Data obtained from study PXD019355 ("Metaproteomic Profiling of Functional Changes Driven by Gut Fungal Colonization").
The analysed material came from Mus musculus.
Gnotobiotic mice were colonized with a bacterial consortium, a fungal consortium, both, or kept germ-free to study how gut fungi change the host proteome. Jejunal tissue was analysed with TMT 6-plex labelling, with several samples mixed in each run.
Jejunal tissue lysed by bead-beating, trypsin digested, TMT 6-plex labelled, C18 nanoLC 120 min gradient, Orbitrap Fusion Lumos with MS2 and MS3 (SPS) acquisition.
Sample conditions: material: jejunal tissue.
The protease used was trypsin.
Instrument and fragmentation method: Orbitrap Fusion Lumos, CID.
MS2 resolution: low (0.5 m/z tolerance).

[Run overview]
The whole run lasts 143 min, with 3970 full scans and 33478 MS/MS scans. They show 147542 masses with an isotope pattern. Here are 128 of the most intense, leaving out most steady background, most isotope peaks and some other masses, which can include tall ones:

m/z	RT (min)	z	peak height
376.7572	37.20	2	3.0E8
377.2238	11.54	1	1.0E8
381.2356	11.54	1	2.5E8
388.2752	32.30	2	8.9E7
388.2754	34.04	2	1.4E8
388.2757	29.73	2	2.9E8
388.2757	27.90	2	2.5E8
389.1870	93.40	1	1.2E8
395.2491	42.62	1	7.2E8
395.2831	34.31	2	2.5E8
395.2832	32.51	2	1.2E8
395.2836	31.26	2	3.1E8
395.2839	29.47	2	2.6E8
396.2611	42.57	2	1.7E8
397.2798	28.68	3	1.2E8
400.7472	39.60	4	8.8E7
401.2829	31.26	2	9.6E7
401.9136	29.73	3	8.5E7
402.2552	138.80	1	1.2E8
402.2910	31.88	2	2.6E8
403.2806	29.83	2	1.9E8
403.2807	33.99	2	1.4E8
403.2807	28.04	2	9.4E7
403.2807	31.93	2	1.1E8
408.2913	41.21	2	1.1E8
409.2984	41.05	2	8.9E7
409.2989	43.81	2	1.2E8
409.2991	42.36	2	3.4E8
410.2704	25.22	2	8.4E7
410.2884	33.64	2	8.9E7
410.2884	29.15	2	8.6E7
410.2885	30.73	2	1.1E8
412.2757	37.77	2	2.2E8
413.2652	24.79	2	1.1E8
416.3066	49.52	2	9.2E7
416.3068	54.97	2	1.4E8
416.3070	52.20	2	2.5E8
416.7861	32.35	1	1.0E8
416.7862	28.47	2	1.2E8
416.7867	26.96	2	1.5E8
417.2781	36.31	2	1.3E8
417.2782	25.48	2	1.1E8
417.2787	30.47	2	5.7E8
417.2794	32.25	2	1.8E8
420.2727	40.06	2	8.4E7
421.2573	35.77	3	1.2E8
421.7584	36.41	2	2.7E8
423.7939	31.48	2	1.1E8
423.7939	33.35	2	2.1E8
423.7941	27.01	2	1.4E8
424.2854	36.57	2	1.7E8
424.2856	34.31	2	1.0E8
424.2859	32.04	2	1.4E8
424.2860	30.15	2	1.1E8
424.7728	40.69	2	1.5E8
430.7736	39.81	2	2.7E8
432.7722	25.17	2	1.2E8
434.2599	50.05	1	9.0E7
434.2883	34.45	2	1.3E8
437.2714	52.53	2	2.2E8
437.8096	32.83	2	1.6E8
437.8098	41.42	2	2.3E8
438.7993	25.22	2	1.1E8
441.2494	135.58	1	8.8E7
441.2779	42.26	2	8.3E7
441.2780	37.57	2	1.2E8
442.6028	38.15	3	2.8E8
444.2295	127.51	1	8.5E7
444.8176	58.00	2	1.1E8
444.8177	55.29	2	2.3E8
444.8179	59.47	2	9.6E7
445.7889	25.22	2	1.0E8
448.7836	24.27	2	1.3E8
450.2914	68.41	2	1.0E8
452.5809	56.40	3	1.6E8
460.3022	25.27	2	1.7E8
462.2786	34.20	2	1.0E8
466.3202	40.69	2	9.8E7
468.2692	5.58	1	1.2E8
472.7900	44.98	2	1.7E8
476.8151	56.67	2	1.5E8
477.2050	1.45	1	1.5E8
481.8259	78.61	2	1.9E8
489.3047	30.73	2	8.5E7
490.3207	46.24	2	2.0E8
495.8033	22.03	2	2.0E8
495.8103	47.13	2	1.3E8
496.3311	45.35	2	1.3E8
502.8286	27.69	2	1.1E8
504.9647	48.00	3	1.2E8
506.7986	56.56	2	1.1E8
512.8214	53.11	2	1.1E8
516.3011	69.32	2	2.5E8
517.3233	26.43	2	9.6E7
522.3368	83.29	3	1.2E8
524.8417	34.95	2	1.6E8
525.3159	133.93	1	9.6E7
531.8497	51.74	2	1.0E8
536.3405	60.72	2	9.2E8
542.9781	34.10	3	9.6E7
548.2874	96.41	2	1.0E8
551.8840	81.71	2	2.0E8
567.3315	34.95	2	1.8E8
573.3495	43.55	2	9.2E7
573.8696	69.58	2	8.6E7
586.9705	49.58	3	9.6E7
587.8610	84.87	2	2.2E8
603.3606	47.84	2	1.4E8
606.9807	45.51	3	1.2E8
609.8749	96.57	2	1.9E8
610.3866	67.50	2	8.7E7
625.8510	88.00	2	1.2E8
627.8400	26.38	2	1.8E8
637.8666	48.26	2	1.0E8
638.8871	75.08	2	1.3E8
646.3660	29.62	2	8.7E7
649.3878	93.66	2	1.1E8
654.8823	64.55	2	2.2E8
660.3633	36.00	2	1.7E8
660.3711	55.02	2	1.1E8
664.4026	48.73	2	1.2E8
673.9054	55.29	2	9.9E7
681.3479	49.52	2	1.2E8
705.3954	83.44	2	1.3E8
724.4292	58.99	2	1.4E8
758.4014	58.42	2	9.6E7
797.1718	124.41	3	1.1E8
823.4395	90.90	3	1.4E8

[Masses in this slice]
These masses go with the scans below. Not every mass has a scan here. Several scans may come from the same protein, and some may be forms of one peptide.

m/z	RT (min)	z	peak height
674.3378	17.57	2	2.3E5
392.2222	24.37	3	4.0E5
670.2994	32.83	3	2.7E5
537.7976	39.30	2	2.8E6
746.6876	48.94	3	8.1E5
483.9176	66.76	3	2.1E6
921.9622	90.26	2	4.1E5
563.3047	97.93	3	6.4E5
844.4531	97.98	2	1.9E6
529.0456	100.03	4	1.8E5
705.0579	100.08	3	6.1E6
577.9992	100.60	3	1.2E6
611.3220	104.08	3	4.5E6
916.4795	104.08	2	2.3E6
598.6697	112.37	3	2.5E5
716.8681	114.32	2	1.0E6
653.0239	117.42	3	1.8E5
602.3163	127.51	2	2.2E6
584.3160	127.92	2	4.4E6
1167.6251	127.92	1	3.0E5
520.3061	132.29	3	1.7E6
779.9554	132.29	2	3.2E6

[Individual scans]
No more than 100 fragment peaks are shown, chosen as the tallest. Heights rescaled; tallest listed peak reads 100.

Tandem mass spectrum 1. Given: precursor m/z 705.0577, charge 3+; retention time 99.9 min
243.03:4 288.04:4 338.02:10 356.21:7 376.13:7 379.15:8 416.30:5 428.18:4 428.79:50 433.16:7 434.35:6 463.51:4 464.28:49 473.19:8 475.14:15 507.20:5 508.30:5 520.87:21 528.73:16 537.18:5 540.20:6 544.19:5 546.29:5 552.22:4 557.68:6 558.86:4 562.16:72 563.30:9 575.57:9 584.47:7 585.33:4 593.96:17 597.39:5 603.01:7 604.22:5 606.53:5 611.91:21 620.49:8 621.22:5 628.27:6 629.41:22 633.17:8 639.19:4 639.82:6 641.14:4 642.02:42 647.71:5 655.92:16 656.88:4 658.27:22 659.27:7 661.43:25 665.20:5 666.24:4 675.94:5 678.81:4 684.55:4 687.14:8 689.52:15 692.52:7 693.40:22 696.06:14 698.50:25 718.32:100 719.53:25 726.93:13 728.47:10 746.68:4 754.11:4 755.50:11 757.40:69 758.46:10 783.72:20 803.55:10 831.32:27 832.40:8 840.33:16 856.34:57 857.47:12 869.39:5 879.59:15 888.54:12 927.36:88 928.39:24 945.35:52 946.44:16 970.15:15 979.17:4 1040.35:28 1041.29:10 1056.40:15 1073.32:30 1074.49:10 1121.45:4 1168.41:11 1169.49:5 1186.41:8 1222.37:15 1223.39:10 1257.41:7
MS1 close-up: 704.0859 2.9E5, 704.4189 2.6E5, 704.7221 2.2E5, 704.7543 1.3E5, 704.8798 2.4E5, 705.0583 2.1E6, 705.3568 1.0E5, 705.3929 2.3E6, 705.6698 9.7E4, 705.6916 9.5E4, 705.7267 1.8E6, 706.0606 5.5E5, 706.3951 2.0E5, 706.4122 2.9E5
Plausible peptides:
1. (tmt)-IAEDVVALQNLGVSHYR - very high
Peak annotations: {"y2": 338.02, "y3": 475.14, "y4": 562.16, "y5": 661.43, "y6": 718.32, "y7": 831.32, "y8": 945.35, "y8^2": 473.19, "y9": 1073.32, "y9^2": 537.18, "y10": 1186.41, "y10^2": 593.96, "y11": 1257.41, "y11^2": 629.41, "y12^2": 678.81, "y13^2": 728.47, "b4": 658.27, "b5": 757.40, "b6": 856.34, "b6^2": 428.79, "b7": 927.36, "b8": 1040.35, "b8^2": 520.87, "b9": 1168.41, "b10^2": 642.02, "b11^2": 698.50, "b12^2": 726.93, "b15^2": 888.54, "b16^2": 970.15, "y4-H2O": 544.19, "b11-H2O^2": 689.52, "b15-H2O^2": 879.59, "b7^2 or y8-H2O^2": 464.28, "y4 isotope": 563.30, "b4 isotope": 659.27, "b5 isotope": 758.46, "y7 isotope": 832.40, "b6 isotope": 857.47, "b7 isotope": 928.39, "y8 isotope": 946.44, "b8 isotope": 1041.29, "y9 isotope": 1074.49}

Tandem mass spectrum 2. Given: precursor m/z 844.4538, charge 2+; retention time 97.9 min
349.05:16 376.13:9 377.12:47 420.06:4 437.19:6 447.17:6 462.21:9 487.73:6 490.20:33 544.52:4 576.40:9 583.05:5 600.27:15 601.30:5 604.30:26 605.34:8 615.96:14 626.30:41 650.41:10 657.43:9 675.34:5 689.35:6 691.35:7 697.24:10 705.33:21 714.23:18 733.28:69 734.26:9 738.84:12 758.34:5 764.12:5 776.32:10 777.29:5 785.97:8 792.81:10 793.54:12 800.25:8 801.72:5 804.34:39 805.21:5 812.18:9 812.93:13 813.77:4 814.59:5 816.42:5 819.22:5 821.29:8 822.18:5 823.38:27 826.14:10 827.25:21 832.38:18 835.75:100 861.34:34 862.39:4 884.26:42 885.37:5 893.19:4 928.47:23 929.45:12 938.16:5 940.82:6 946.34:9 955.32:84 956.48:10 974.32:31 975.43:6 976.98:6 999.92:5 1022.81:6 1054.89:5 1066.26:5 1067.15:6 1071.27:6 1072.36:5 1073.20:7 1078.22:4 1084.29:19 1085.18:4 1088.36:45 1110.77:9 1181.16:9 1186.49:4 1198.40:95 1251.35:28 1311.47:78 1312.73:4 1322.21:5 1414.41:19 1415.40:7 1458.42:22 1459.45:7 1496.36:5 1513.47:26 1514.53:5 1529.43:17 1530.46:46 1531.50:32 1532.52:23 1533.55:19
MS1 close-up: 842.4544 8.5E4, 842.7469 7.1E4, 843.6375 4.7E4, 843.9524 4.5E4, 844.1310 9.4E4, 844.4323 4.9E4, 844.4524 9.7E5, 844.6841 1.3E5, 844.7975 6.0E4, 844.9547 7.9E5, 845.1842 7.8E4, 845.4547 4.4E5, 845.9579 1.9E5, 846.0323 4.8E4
Plausible peptides:
1. (tmt)-FINEAGLNYYVR - very high
Peak annotations: {"y3": 437.19, "y4": 600.27, "y5": 714.23, "y6": 827.25, "y7": 884.26, "y8": 955.32, "y9": 1084.29, "y10": 1198.40, "y11": 1311.47, "b1": 377.12, "b2": 490.20, "b3": 604.30, "b4": 733.28, "b5": 804.34, "b6": 861.34, "b7": 974.32, "b8": 1088.36, "b9": 1251.35, "b10": 1414.41, "b11": 1513.47, "y3-NH3": 420.06, "y4-NH3": 583.05, "y5-NH3": 697.24, "y9-H2O": 1066.26, "b8-NH3": 1071.27, "a1": 349.05, "a2": 462.21, "a4": 705.33, "a5": 776.32, "a7": 946.34, "precursor-H2O^2": 835.75, "y4 isotope": 601.30, "b3 isotope": 605.34, "b4 isotope": 734.26, "b5 isotope": 805.21, "b6 isotope": 862.39, "y7 isotope": 885.37, "y8 isotope": 956.48, "b7 isotope": 975.43, "b8-NH3 isotope": 1072.36, "y9 isotope": 1085.18, "b10 isotope": 1415.40, "b11 isotope": 1514.53}

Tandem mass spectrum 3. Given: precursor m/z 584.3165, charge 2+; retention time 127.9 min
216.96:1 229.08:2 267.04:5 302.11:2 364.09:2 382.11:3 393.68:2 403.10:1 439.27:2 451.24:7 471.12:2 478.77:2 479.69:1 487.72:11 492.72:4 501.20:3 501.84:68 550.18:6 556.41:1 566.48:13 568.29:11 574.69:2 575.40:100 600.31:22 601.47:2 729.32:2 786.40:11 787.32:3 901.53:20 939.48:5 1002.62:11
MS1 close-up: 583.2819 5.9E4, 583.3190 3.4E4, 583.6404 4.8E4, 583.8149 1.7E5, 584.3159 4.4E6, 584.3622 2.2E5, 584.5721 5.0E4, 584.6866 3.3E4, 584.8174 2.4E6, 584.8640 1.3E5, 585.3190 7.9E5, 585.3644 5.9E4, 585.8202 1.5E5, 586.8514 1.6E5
Plausible peptides:
1. (tmt)-GLSIWDTF - very high
Peak annotations: {"y2": 267.04, "y3": 382.11, "y4": 568.29, "b4": 600.31, "b5": 786.40, "b6": 901.53, "b7": 1002.62, "y4-H2O": 550.18, "precursor-H2O^2": 575.40, "b4 isotope": 601.47, "b5 isotope": 787.32}

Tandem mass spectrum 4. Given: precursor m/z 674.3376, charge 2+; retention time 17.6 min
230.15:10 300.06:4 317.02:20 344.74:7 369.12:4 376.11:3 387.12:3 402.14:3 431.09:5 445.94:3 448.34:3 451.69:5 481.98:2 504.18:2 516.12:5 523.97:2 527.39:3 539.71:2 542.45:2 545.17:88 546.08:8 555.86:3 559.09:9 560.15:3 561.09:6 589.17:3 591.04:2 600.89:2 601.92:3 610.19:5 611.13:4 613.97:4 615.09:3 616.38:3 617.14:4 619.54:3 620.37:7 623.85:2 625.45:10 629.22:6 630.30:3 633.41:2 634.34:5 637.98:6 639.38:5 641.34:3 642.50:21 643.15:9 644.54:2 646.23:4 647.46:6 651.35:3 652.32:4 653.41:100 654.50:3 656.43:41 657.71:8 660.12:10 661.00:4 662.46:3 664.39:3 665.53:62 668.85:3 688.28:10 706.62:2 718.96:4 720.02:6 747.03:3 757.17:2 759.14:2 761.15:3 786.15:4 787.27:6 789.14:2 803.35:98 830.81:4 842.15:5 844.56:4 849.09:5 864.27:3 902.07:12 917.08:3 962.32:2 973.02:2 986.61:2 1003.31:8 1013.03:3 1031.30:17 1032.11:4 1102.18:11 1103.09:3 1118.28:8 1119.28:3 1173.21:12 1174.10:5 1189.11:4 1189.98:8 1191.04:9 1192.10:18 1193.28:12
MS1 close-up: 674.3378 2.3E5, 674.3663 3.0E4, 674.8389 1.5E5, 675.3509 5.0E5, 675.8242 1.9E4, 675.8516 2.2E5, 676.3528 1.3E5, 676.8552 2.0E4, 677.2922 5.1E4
Plausible peptides:
1. (tmt)-SNQEDVEAAR - very high
Peak annotations: {"y5": 545.17, "y6": 660.12, "y7": 789.14, "b2": 431.09, "b3": 559.09, "b4": 688.28, "b5": 803.35, "y6-NH3": 643.15, "b5-NH3": 786.15, "a7": 1003.31, "y3 or b1": 317.02, "y9 or b7": 1031.30, "precursor-H2O^2": 665.53, "y5 isotope": 546.08, "b3 isotope": 560.15, "y6 isotope": 661.00}

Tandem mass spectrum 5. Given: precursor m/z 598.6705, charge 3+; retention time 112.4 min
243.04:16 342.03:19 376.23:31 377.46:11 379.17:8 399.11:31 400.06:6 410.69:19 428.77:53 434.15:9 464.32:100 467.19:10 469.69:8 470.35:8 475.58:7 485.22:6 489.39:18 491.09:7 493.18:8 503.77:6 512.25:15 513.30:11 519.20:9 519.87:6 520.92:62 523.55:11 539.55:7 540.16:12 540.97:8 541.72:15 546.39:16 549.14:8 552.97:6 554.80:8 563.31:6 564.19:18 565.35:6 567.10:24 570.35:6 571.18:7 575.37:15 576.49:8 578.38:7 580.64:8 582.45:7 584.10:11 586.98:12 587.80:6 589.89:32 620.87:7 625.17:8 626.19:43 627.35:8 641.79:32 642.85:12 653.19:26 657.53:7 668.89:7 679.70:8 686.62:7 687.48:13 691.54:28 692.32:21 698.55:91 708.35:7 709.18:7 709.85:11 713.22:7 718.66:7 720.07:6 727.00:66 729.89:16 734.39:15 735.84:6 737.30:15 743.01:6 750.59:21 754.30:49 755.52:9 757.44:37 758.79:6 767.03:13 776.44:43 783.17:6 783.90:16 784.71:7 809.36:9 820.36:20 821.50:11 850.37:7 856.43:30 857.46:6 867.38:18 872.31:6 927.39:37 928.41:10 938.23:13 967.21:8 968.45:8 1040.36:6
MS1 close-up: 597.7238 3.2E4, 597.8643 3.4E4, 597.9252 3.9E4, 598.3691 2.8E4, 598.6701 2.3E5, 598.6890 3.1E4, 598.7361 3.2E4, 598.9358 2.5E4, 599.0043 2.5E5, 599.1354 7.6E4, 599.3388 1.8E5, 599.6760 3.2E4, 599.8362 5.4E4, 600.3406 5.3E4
Relative to scan 1, this peptide measures about 319.16 Da lighter. Shared peaks include scan 1's b5, b6, b7, b8^2, b10^2, b11^2 and b12^2. Moved by the same mass: that scan's y4 to 243.04 (y2 here), y5 to 342.03 (y3 here), y6 to 399.11 (y4 here), y7 to 512.25 (y5 here), y9 to 754.30 (y7 here).
Plausible peptides:
1. (tmt)-IAEDVVALQNLGVSH - very high
Peak annotations: {"y2": 243.04, "y3": 342.03, "y4": 399.11, "y5": 512.25, "y7": 754.30, "y8": 867.38, "y8^2": 434.15, "y9^2": 469.69, "y10^2": 519.20, "b5": 757.44, "b6": 856.43, "b7": 927.39, "b7^2": 464.32, "b8^2": 520.92, "b10^2": 641.79, "b11^2": 698.55, "b12^2": 727.00, "b13^2": 776.44, "b14^2": 820.36, "y7-NH3": 737.30, "y8-NH3": 850.37, "y6 or y12^2": 626.19, "y4 isotope": 400.06, "b6 isotope": 857.46, "b7 isotope": 928.41}

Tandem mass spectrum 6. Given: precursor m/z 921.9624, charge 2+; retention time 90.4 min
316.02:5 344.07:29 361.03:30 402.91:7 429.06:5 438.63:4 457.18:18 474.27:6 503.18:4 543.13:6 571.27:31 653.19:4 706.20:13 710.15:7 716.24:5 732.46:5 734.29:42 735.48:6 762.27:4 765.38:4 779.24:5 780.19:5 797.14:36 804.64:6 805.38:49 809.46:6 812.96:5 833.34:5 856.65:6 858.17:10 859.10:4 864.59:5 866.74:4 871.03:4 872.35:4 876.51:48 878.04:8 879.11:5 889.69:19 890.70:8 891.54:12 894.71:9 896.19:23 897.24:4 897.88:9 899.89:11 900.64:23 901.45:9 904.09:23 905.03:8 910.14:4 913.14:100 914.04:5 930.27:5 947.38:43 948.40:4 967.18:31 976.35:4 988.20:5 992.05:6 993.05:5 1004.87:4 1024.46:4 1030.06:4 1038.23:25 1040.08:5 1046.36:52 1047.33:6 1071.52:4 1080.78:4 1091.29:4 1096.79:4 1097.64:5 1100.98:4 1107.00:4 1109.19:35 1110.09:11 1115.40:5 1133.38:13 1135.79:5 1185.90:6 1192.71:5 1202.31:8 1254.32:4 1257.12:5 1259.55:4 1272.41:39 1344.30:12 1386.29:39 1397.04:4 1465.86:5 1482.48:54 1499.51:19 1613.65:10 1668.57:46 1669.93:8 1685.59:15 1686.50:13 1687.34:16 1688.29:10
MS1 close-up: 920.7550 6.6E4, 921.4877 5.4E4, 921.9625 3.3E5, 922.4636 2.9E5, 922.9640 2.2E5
Plausible peptides:
1. (tmt)-NLNYAAAVSSFDADR - very high
Peak annotations: {"y3": 361.03, "y6": 710.15, "y7": 797.14, "y8": 896.19, "y9": 967.18, "y10": 1038.23, "y11": 1109.19, "y12": 1272.41, "y13": 1386.29, "y14": 1499.51, "b1": 344.07, "b2": 457.18, "b3": 571.27, "b4": 734.29, "b5": 805.38, "b6": 876.51, "b7": 947.38, "b8": 1046.36, "b9": 1133.38, "b12": 1482.48, "b14": 1668.57, "y7-H2O": 779.24, "y7-NH3": 780.19, "y11-H2O": 1091.29, "y12-H2O": 1254.32, "b4-H2O": 716.24, "b6-H2O": 858.17, "b7-NH3": 930.27, "b9-H2O": 1115.40, "b10-H2O": 1202.31, "a1": 316.02, "a2": 429.06, "a3": 543.13, "a4": 706.20, "precursor-H2O^2": 913.14, "b4 isotope": 735.48, "b6-H2O isotope": 859.10, "y8 isotope": 897.24, "b7 isotope": 948.40, "b8 isotope": 1047.33, "y11 isotope": 1110.09}

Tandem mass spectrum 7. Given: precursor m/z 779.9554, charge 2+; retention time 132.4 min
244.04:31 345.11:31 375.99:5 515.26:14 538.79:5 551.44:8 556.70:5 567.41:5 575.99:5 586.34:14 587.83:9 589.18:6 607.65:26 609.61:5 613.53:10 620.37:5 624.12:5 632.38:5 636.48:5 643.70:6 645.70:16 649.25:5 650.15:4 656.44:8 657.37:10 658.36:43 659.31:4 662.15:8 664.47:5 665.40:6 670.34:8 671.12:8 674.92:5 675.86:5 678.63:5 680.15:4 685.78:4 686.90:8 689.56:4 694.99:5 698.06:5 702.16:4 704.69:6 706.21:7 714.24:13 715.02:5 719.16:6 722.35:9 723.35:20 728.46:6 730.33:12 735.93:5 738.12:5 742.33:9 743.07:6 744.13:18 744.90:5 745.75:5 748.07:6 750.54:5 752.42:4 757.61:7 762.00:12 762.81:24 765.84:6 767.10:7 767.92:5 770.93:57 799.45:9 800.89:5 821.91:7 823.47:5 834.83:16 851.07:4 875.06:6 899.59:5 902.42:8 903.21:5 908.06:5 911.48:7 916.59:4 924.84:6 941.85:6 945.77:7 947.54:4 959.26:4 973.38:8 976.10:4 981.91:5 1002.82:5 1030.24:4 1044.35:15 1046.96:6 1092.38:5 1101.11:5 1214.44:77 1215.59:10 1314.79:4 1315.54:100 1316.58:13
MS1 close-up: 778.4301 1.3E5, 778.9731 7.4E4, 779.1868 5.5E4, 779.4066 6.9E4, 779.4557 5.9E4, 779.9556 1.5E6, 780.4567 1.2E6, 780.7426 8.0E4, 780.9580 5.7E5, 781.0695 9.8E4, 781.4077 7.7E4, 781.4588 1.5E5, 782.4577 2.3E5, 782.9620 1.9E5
Plausible peptides:
1. (tmt)-FIDALLAAGITPQ - very high
Peak annotations: {"y2": 244.04, "y3": 345.11, "y5": 515.26, "y6": 586.34, "y7": 657.37, "b6": 902.42, "b7": 973.38, "b8": 1044.35, "b10": 1214.44, "b11": 1315.54, "y8-H2O": 752.42, "b4-H2O": 658.36, "precursor-H2O^2": 770.93, "b4-H2O isotope": 659.31, "b10 isotope": 1215.59, "b11 isotope": 1316.58}

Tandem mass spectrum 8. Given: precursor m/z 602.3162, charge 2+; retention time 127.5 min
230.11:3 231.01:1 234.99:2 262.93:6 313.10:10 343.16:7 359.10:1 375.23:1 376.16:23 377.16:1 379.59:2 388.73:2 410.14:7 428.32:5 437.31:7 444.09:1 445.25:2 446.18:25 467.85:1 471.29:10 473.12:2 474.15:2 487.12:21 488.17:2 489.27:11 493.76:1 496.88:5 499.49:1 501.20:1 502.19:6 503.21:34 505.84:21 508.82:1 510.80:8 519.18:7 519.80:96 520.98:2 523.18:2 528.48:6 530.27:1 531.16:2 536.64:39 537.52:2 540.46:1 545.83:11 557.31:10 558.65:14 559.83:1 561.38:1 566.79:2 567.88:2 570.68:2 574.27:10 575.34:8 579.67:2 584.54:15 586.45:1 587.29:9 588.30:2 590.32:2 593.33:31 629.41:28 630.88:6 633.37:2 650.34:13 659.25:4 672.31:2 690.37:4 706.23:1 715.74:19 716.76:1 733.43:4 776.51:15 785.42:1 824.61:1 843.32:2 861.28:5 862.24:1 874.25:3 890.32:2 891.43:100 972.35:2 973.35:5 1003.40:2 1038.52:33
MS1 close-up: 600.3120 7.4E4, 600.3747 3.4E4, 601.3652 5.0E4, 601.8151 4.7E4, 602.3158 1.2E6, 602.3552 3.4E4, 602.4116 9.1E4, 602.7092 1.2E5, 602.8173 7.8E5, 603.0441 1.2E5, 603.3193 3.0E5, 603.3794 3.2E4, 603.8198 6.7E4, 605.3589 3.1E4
Plausible peptides:
1. (tmt)-IQGTFDFF - very high
Peak annotations: {"y2": 313.10, "y6": 733.43, "y7": 861.28, "b1": 343.16, "b2": 471.29, "b4": 629.41, "b5": 776.51, "b6": 891.43, "b7": 1038.52, "y3-H2O": 410.14, "y4-H2O": 557.31, "precursor-H2O^2": 593.33, "y7 isotope": 862.24}

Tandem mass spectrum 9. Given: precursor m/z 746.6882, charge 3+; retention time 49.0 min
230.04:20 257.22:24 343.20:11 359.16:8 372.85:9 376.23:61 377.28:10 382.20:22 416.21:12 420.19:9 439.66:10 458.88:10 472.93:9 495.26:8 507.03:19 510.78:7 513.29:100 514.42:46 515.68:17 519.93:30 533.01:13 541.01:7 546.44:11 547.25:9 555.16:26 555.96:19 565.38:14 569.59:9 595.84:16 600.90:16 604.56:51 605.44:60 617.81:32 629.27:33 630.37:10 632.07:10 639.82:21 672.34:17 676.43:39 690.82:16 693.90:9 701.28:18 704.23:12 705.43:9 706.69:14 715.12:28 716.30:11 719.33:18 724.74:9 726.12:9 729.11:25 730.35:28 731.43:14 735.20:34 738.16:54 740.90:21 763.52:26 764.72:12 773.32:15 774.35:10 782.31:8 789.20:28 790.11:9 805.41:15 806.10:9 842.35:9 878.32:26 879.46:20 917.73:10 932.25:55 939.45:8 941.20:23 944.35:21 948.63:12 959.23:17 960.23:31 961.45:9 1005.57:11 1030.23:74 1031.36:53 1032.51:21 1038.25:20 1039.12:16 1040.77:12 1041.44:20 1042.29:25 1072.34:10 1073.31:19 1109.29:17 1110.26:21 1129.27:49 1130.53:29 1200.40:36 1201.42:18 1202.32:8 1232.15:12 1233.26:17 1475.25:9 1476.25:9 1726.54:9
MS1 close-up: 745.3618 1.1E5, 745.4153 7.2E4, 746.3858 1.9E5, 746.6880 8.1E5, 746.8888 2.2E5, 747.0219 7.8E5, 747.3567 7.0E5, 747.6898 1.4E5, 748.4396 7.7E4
Plausible peptides:
1. (tmt)-IGNDDNGDVAC(cam)DSYHK(tmt) - very high
Peak annotations: {"y1": 376.23, "y2": 513.29, "y2^2": 257.22, "y3": 676.43, "y4": 763.52, "y5": 878.32, "y5^2": 439.66, "y6": 1038.25, "y6^2": 519.93, "y7": 1109.29, "y7^2": 555.16, "y8^2": 604.56, "y10^2": 690.82, "y12^2": 805.41, "y15^2": 948.63, "b1": 343.20, "b4": 629.27, "b8": 1030.23, "b8^2": 515.68, "b9": 1129.27, "b9^2": 565.38, "b10": 1200.40, "b10^2": 600.90, "b12^2": 738.16, "b15^2": 932.25, "y1-NH3": 359.16, "y2-H2O": 495.26, "y6-H2O^2": 510.78, "b2-H2O or y4^2": 382.20, "precursor-H2O^3": 740.90, "y1 isotope": 377.28, "y2 isotope": 514.42, "b4 isotope": 630.37, "b8 isotope": 1031.36, "y6 isotope": 1039.12, "b10 isotope": 1201.42}

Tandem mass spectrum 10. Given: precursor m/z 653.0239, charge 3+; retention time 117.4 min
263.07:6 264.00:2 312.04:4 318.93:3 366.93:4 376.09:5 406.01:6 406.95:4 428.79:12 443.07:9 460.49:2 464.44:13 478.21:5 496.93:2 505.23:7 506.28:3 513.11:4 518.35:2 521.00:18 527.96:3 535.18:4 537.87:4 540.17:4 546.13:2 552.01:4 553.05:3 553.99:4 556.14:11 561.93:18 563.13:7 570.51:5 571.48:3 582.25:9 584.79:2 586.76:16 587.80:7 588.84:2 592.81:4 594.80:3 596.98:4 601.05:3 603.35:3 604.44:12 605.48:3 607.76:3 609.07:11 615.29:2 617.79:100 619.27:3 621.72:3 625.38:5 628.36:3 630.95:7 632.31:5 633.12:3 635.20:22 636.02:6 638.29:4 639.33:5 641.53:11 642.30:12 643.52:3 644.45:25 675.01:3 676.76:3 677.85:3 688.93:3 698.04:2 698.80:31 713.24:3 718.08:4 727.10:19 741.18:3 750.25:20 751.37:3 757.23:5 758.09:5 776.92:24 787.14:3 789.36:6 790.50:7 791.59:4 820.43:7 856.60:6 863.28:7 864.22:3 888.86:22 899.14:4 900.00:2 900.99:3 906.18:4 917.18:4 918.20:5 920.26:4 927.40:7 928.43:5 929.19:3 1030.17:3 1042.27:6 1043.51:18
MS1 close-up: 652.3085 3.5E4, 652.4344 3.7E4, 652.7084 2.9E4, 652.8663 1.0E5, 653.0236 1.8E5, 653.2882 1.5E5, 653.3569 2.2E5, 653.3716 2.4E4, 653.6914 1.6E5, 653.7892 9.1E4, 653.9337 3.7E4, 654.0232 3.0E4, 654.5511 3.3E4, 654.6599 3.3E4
Relative to scan 1, the neutral mass is about 156.10 Da lighter. Recurring here: scan 1's b6^2, b7, b8^2, b10^2, b11^2, b12^2 and b15^2. Shifted by that mass: scan 1's y4 to 406.01 (y3 here), y5 to 505.23 (y4 here), y6 to 561.93 (y5 here), y8 to 789.36 (y7 here).
Plausible peptides:
1. (tmt)-IAEDVVALQNLGVSHY - high
Peak annotations: {"y3": 406.01, "y4": 505.23, "y5": 561.93, "y7": 789.36, "b6^2": 428.79, "b7": 927.40, "b7^2": 464.44, "b8^2": 521.00, "b10^2": 642.30, "b11^2": 698.80, "b12^2": 727.10, "b13^2": 776.92, "b15^2": 888.86, "y4 isotope": 506.28, "b7 isotope": 928.43}

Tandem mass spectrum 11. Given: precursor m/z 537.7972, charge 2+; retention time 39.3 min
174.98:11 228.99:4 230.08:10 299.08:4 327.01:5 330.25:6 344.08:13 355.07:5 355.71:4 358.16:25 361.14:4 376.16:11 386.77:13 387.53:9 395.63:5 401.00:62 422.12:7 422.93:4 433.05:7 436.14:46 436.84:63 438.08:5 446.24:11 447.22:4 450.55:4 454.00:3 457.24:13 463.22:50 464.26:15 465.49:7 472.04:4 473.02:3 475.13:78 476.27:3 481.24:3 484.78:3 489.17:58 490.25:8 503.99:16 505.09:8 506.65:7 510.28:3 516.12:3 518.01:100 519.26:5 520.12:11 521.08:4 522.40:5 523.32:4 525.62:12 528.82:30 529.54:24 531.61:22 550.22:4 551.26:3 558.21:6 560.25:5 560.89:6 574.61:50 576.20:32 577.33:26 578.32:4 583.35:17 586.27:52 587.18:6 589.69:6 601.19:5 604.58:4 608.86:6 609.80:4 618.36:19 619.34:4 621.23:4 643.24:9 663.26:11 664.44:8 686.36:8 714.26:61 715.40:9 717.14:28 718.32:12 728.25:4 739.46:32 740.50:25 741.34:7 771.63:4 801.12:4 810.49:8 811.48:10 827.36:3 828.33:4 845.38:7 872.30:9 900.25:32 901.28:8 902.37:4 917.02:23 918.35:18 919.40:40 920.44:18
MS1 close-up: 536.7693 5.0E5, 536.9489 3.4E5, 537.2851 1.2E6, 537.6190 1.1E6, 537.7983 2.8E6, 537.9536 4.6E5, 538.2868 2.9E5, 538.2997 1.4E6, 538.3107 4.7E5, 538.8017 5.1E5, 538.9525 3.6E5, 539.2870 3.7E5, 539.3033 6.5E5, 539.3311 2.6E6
Plausible peptides:
1. (tmt)-QVEGAWR - very high
Peak annotations: {"y1": 174.98, "y2": 361.14, "y4": 489.17, "y5": 618.36, "y6": 717.14, "b1": 358.16, "b2": 457.24, "b3": 586.27, "b4": 643.24, "b5": 714.26, "b6": 900.25, "y2-NH3": 344.08, "y5-NH3": 601.19, "a1": 330.25, "a3": 558.21, "precursor-H2O^2": 528.82, "y4 isotope": 490.25, "b3 isotope": 587.18, "y5 isotope": 619.34, "b5 isotope": 715.40, "y6 isotope": 718.32, "b6 isotope": 901.28}

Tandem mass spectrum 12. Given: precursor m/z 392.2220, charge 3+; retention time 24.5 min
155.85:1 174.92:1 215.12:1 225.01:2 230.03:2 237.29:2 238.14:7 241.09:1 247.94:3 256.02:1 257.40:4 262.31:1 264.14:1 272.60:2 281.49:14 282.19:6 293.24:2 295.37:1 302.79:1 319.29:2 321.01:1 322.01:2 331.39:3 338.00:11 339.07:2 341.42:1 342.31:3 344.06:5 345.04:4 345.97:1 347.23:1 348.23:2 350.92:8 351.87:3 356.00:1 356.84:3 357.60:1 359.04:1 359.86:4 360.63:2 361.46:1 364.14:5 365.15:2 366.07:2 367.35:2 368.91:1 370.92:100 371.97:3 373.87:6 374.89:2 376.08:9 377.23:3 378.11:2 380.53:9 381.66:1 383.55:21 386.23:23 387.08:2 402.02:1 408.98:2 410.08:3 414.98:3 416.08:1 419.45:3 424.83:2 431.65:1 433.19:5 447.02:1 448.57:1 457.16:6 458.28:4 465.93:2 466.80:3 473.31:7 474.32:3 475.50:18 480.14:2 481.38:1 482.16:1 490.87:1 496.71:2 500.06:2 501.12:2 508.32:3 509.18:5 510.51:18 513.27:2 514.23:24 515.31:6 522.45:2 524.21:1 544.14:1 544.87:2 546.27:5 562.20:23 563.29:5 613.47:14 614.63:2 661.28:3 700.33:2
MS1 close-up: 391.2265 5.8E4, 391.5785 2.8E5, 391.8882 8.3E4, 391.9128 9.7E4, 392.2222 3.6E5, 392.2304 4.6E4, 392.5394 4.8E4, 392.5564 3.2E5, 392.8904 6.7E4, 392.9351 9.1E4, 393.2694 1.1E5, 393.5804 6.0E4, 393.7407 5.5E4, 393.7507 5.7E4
Relative to scan 1, this peptide measures about 938.51 Da lighter. The peaks in common include that scan's y2, y4 and y5.
Plausible peptides:
1. (tmt)-NLGVSHYR - very high
Peak annotations: {"y2": 338.00, "y4": 562.20, "y4^2": 281.49, "y5": 661.28, "b1": 344.06, "b3": 514.23, "b4": 613.47, "b5": 700.33, "precursor-H2O^3": 386.23, "b3 isotope": 515.31, "y4 isotope": 563.29, "b4 isotope": 614.63}

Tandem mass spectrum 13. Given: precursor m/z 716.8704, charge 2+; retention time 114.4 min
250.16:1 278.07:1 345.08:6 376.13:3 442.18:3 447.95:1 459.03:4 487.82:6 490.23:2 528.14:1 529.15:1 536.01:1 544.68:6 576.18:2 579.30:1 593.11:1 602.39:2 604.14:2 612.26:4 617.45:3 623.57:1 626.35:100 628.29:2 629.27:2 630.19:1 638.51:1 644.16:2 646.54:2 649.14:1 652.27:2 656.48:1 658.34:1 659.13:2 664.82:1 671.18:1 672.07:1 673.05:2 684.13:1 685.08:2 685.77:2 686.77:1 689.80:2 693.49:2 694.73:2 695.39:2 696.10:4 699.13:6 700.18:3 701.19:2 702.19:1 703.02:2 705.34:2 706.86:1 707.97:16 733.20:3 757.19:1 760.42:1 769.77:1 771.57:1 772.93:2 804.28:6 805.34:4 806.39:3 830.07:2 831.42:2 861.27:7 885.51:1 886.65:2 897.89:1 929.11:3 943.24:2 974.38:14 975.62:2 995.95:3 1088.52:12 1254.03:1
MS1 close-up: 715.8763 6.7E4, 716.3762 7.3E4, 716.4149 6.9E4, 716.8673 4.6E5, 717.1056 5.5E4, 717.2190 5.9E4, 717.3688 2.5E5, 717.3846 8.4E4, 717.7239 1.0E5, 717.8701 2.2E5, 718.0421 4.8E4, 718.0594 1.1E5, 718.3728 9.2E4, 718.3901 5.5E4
Relative to scan 2, this peptide measures about 255.17 Da lighter. The peaks in common include that scan's b2, b3, b4, b5, b6, b7 and b8. Moved by the same mass: that scan's y4 to 345.08 (y2 here), y5 to 459.03 (y3 here).
Plausible peptides:
1. (tmt)-FINEAGLNYY - very high
Peak annotations: {"y2": 345.08, "y3": 459.03, "b2": 490.23, "b3": 604.14, "b4": 733.20, "b5": 804.28, "b6": 861.27, "b7": 974.38, "b8": 1088.52, "y5-NH3": 612.26, "precursor-H2O^2": 707.97, "b5 isotope": 805.34}

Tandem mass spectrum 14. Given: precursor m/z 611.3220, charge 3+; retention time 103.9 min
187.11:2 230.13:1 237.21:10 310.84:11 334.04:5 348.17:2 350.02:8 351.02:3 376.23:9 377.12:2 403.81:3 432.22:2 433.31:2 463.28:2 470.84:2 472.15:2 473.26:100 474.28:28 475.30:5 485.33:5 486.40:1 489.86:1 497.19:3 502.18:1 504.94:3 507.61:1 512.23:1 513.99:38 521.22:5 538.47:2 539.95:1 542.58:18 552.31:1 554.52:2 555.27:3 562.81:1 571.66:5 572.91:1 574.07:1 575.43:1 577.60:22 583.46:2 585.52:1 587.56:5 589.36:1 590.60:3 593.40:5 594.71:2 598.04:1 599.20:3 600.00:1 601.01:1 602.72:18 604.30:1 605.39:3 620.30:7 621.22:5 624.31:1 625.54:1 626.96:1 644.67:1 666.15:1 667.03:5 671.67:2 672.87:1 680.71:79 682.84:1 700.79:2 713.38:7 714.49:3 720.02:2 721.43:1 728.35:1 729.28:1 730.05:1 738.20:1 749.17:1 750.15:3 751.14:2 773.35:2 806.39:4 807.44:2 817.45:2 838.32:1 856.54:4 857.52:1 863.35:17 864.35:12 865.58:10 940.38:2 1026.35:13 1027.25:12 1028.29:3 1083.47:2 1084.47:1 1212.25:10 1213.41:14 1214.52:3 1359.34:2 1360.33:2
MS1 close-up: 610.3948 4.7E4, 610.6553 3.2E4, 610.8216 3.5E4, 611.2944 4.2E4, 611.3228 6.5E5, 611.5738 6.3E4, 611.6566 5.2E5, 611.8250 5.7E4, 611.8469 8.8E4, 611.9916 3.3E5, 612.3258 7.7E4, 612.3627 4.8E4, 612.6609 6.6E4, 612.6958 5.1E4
Plausible peptides:
1. (tmt)-EDEFLYGEFPK(tmt) - very high
Peak annotations: {"y1": 376.23, "y2": 473.26, "y2^2": 237.21, "y3": 620.30, "y3^2": 310.84, "y5": 806.39, "y5^2": 403.81, "y6^2": 485.33, "b4": 750.15, "b5": 863.35, "b5^2": 432.22, "b6": 1026.35, "b6^2": 513.99, "b7": 1083.47, "b7^2": 542.58, "b9^2": 680.71, "precursor-H2O^3": 605.39, "y1 isotope": 377.12, "y2 isotope": 474.28, "y5 isotope": 807.44, "b5 isotope": 864.35, "b7 isotope": 1084.47}

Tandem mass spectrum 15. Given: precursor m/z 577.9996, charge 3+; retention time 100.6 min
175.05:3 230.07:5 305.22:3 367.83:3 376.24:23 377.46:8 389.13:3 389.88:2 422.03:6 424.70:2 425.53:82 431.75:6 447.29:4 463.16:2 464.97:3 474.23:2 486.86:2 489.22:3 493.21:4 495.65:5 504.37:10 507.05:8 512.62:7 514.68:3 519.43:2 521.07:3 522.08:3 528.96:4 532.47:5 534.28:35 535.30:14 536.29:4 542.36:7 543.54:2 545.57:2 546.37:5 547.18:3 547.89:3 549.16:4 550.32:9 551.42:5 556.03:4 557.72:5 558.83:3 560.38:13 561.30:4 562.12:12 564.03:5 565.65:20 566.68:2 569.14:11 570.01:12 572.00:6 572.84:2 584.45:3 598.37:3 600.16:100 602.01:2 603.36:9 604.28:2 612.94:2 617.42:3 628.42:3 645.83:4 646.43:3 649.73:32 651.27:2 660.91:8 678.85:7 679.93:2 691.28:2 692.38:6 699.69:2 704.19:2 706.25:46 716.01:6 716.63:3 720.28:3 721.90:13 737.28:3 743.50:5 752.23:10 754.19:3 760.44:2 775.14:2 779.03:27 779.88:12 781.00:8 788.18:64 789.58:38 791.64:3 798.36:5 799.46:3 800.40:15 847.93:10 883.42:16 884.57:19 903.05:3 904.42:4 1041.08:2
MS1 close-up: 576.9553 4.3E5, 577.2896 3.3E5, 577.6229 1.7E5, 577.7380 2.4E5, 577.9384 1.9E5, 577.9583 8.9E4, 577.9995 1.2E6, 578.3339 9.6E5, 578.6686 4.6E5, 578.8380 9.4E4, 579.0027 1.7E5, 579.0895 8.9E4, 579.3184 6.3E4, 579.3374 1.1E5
Plausible peptides:
1. (tmt)-FK(tmt)DYADVLFR - very high
Peak annotations: {"y1": 175.05, "y4": 534.28, "y6": 720.28, "y7": 883.42, "b3^2": 425.53, "b4^2": 507.05, "b6^2": 600.16, "b7^2": 649.73, "b8^2": 706.25, "y4 isotope": 535.30}

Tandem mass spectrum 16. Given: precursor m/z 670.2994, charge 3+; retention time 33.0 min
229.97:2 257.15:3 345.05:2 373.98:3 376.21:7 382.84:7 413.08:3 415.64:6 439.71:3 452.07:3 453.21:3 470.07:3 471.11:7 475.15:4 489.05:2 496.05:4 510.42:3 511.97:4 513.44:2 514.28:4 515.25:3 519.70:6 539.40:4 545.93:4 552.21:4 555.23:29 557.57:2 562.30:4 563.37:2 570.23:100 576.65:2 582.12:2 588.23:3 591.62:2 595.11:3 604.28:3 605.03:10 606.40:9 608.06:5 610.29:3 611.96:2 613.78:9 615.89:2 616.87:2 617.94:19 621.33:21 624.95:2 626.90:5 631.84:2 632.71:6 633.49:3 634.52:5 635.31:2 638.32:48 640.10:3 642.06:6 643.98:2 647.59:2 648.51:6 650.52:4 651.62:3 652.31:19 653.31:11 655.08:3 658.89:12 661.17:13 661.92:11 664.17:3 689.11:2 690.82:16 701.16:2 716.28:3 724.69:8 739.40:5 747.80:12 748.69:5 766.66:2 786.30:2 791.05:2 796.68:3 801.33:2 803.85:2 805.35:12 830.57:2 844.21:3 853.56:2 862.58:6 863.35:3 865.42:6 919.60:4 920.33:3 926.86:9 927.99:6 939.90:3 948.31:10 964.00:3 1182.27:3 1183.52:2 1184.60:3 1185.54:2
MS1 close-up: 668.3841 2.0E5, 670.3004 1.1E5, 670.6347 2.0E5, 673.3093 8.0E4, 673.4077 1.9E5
Compared with scan 9, this peptide measures about 229.17 Da lighter. Recurring here: scan 9's y1, y2, y7^2, y8^2, y10^2, y12^2 and y15^2. Shifted by that mass: that scan's b8 to 801.33.
Plausible peptides:
1. IGNDDNGDVAC(cam)DSYHK(tmt) - very high
Peak annotations: {"y1": 376.21, "y2": 513.44, "y7^2": 555.23, "y8^2": 605.03, "y10^2": 690.82, "y11^2": 747.80, "y12^2": 805.35, "y14^3": 613.78, "y15^2": 948.31, "b8": 801.33}

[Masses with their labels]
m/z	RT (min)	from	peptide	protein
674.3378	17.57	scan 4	(tmt)-SNQEDVEAAR	Lct
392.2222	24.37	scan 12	(tmt)-NLGVSHYR	Lct
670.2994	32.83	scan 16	IGNDDNGDVAC(cam)DSYHK(tmt)	Lct
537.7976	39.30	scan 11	(tmt)-QVEGAWR	Lct
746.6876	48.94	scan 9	(tmt)-IGNDDNGDVAC(cam)DSYHK(tmt)	Lct
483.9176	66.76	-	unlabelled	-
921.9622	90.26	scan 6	(tmt)-NLNYAAAVSSFDADR	Lct
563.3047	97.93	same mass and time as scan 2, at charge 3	(tmt)-FINEAGLNYYVR	Lct
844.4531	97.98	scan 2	(tmt)-FINEAGLNYYVR	Lct
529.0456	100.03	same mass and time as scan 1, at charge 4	(tmt)-IAEDVVALQNLGVSHYR	Lct
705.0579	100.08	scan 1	(tmt)-IAEDVVALQNLGVSHYR	Lct
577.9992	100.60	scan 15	(tmt)-FK(tmt)DYADVLFR	Lct
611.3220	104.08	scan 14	(tmt)-EDEFLYGEFPK(tmt)	Lct
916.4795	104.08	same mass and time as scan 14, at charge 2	(tmt)-EDEFLYGEFPK(tmt)	Lct
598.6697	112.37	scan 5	(tmt)-IAEDVVALQNLGVSH	Lct
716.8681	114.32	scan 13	(tmt)-FINEAGLNYY	Lct
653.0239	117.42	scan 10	(tmt)-IAEDVVALQNLGVSHY	Lct
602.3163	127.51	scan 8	(tmt)-IQGTFDFF	Lct
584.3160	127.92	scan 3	(tmt)-GLSIWDTF	Lct
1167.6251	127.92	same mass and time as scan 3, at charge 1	(tmt)-GLSIWDTF	Lct
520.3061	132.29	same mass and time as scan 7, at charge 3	(tmt)-FIDALLAAGITPQ	Lct
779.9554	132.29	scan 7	(tmt)-FIDALLAAGITPQ	Lct

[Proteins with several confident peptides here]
- Scans 1, 2, 3, 4, 5, 6, 7, 8, 9, 10, 11, 12, 13, 14, 15 and 16: 15 peptides of Lactase/phlorizin hydrolase (Lct, F8VPT3). These scans cover residues 1373-1383, 1395-1401, 1406-1413, 1420-1452, 1468-1492, 1519-1528, 1613-1622, 1675-1682 and 1694-1708 of its 1931 residues.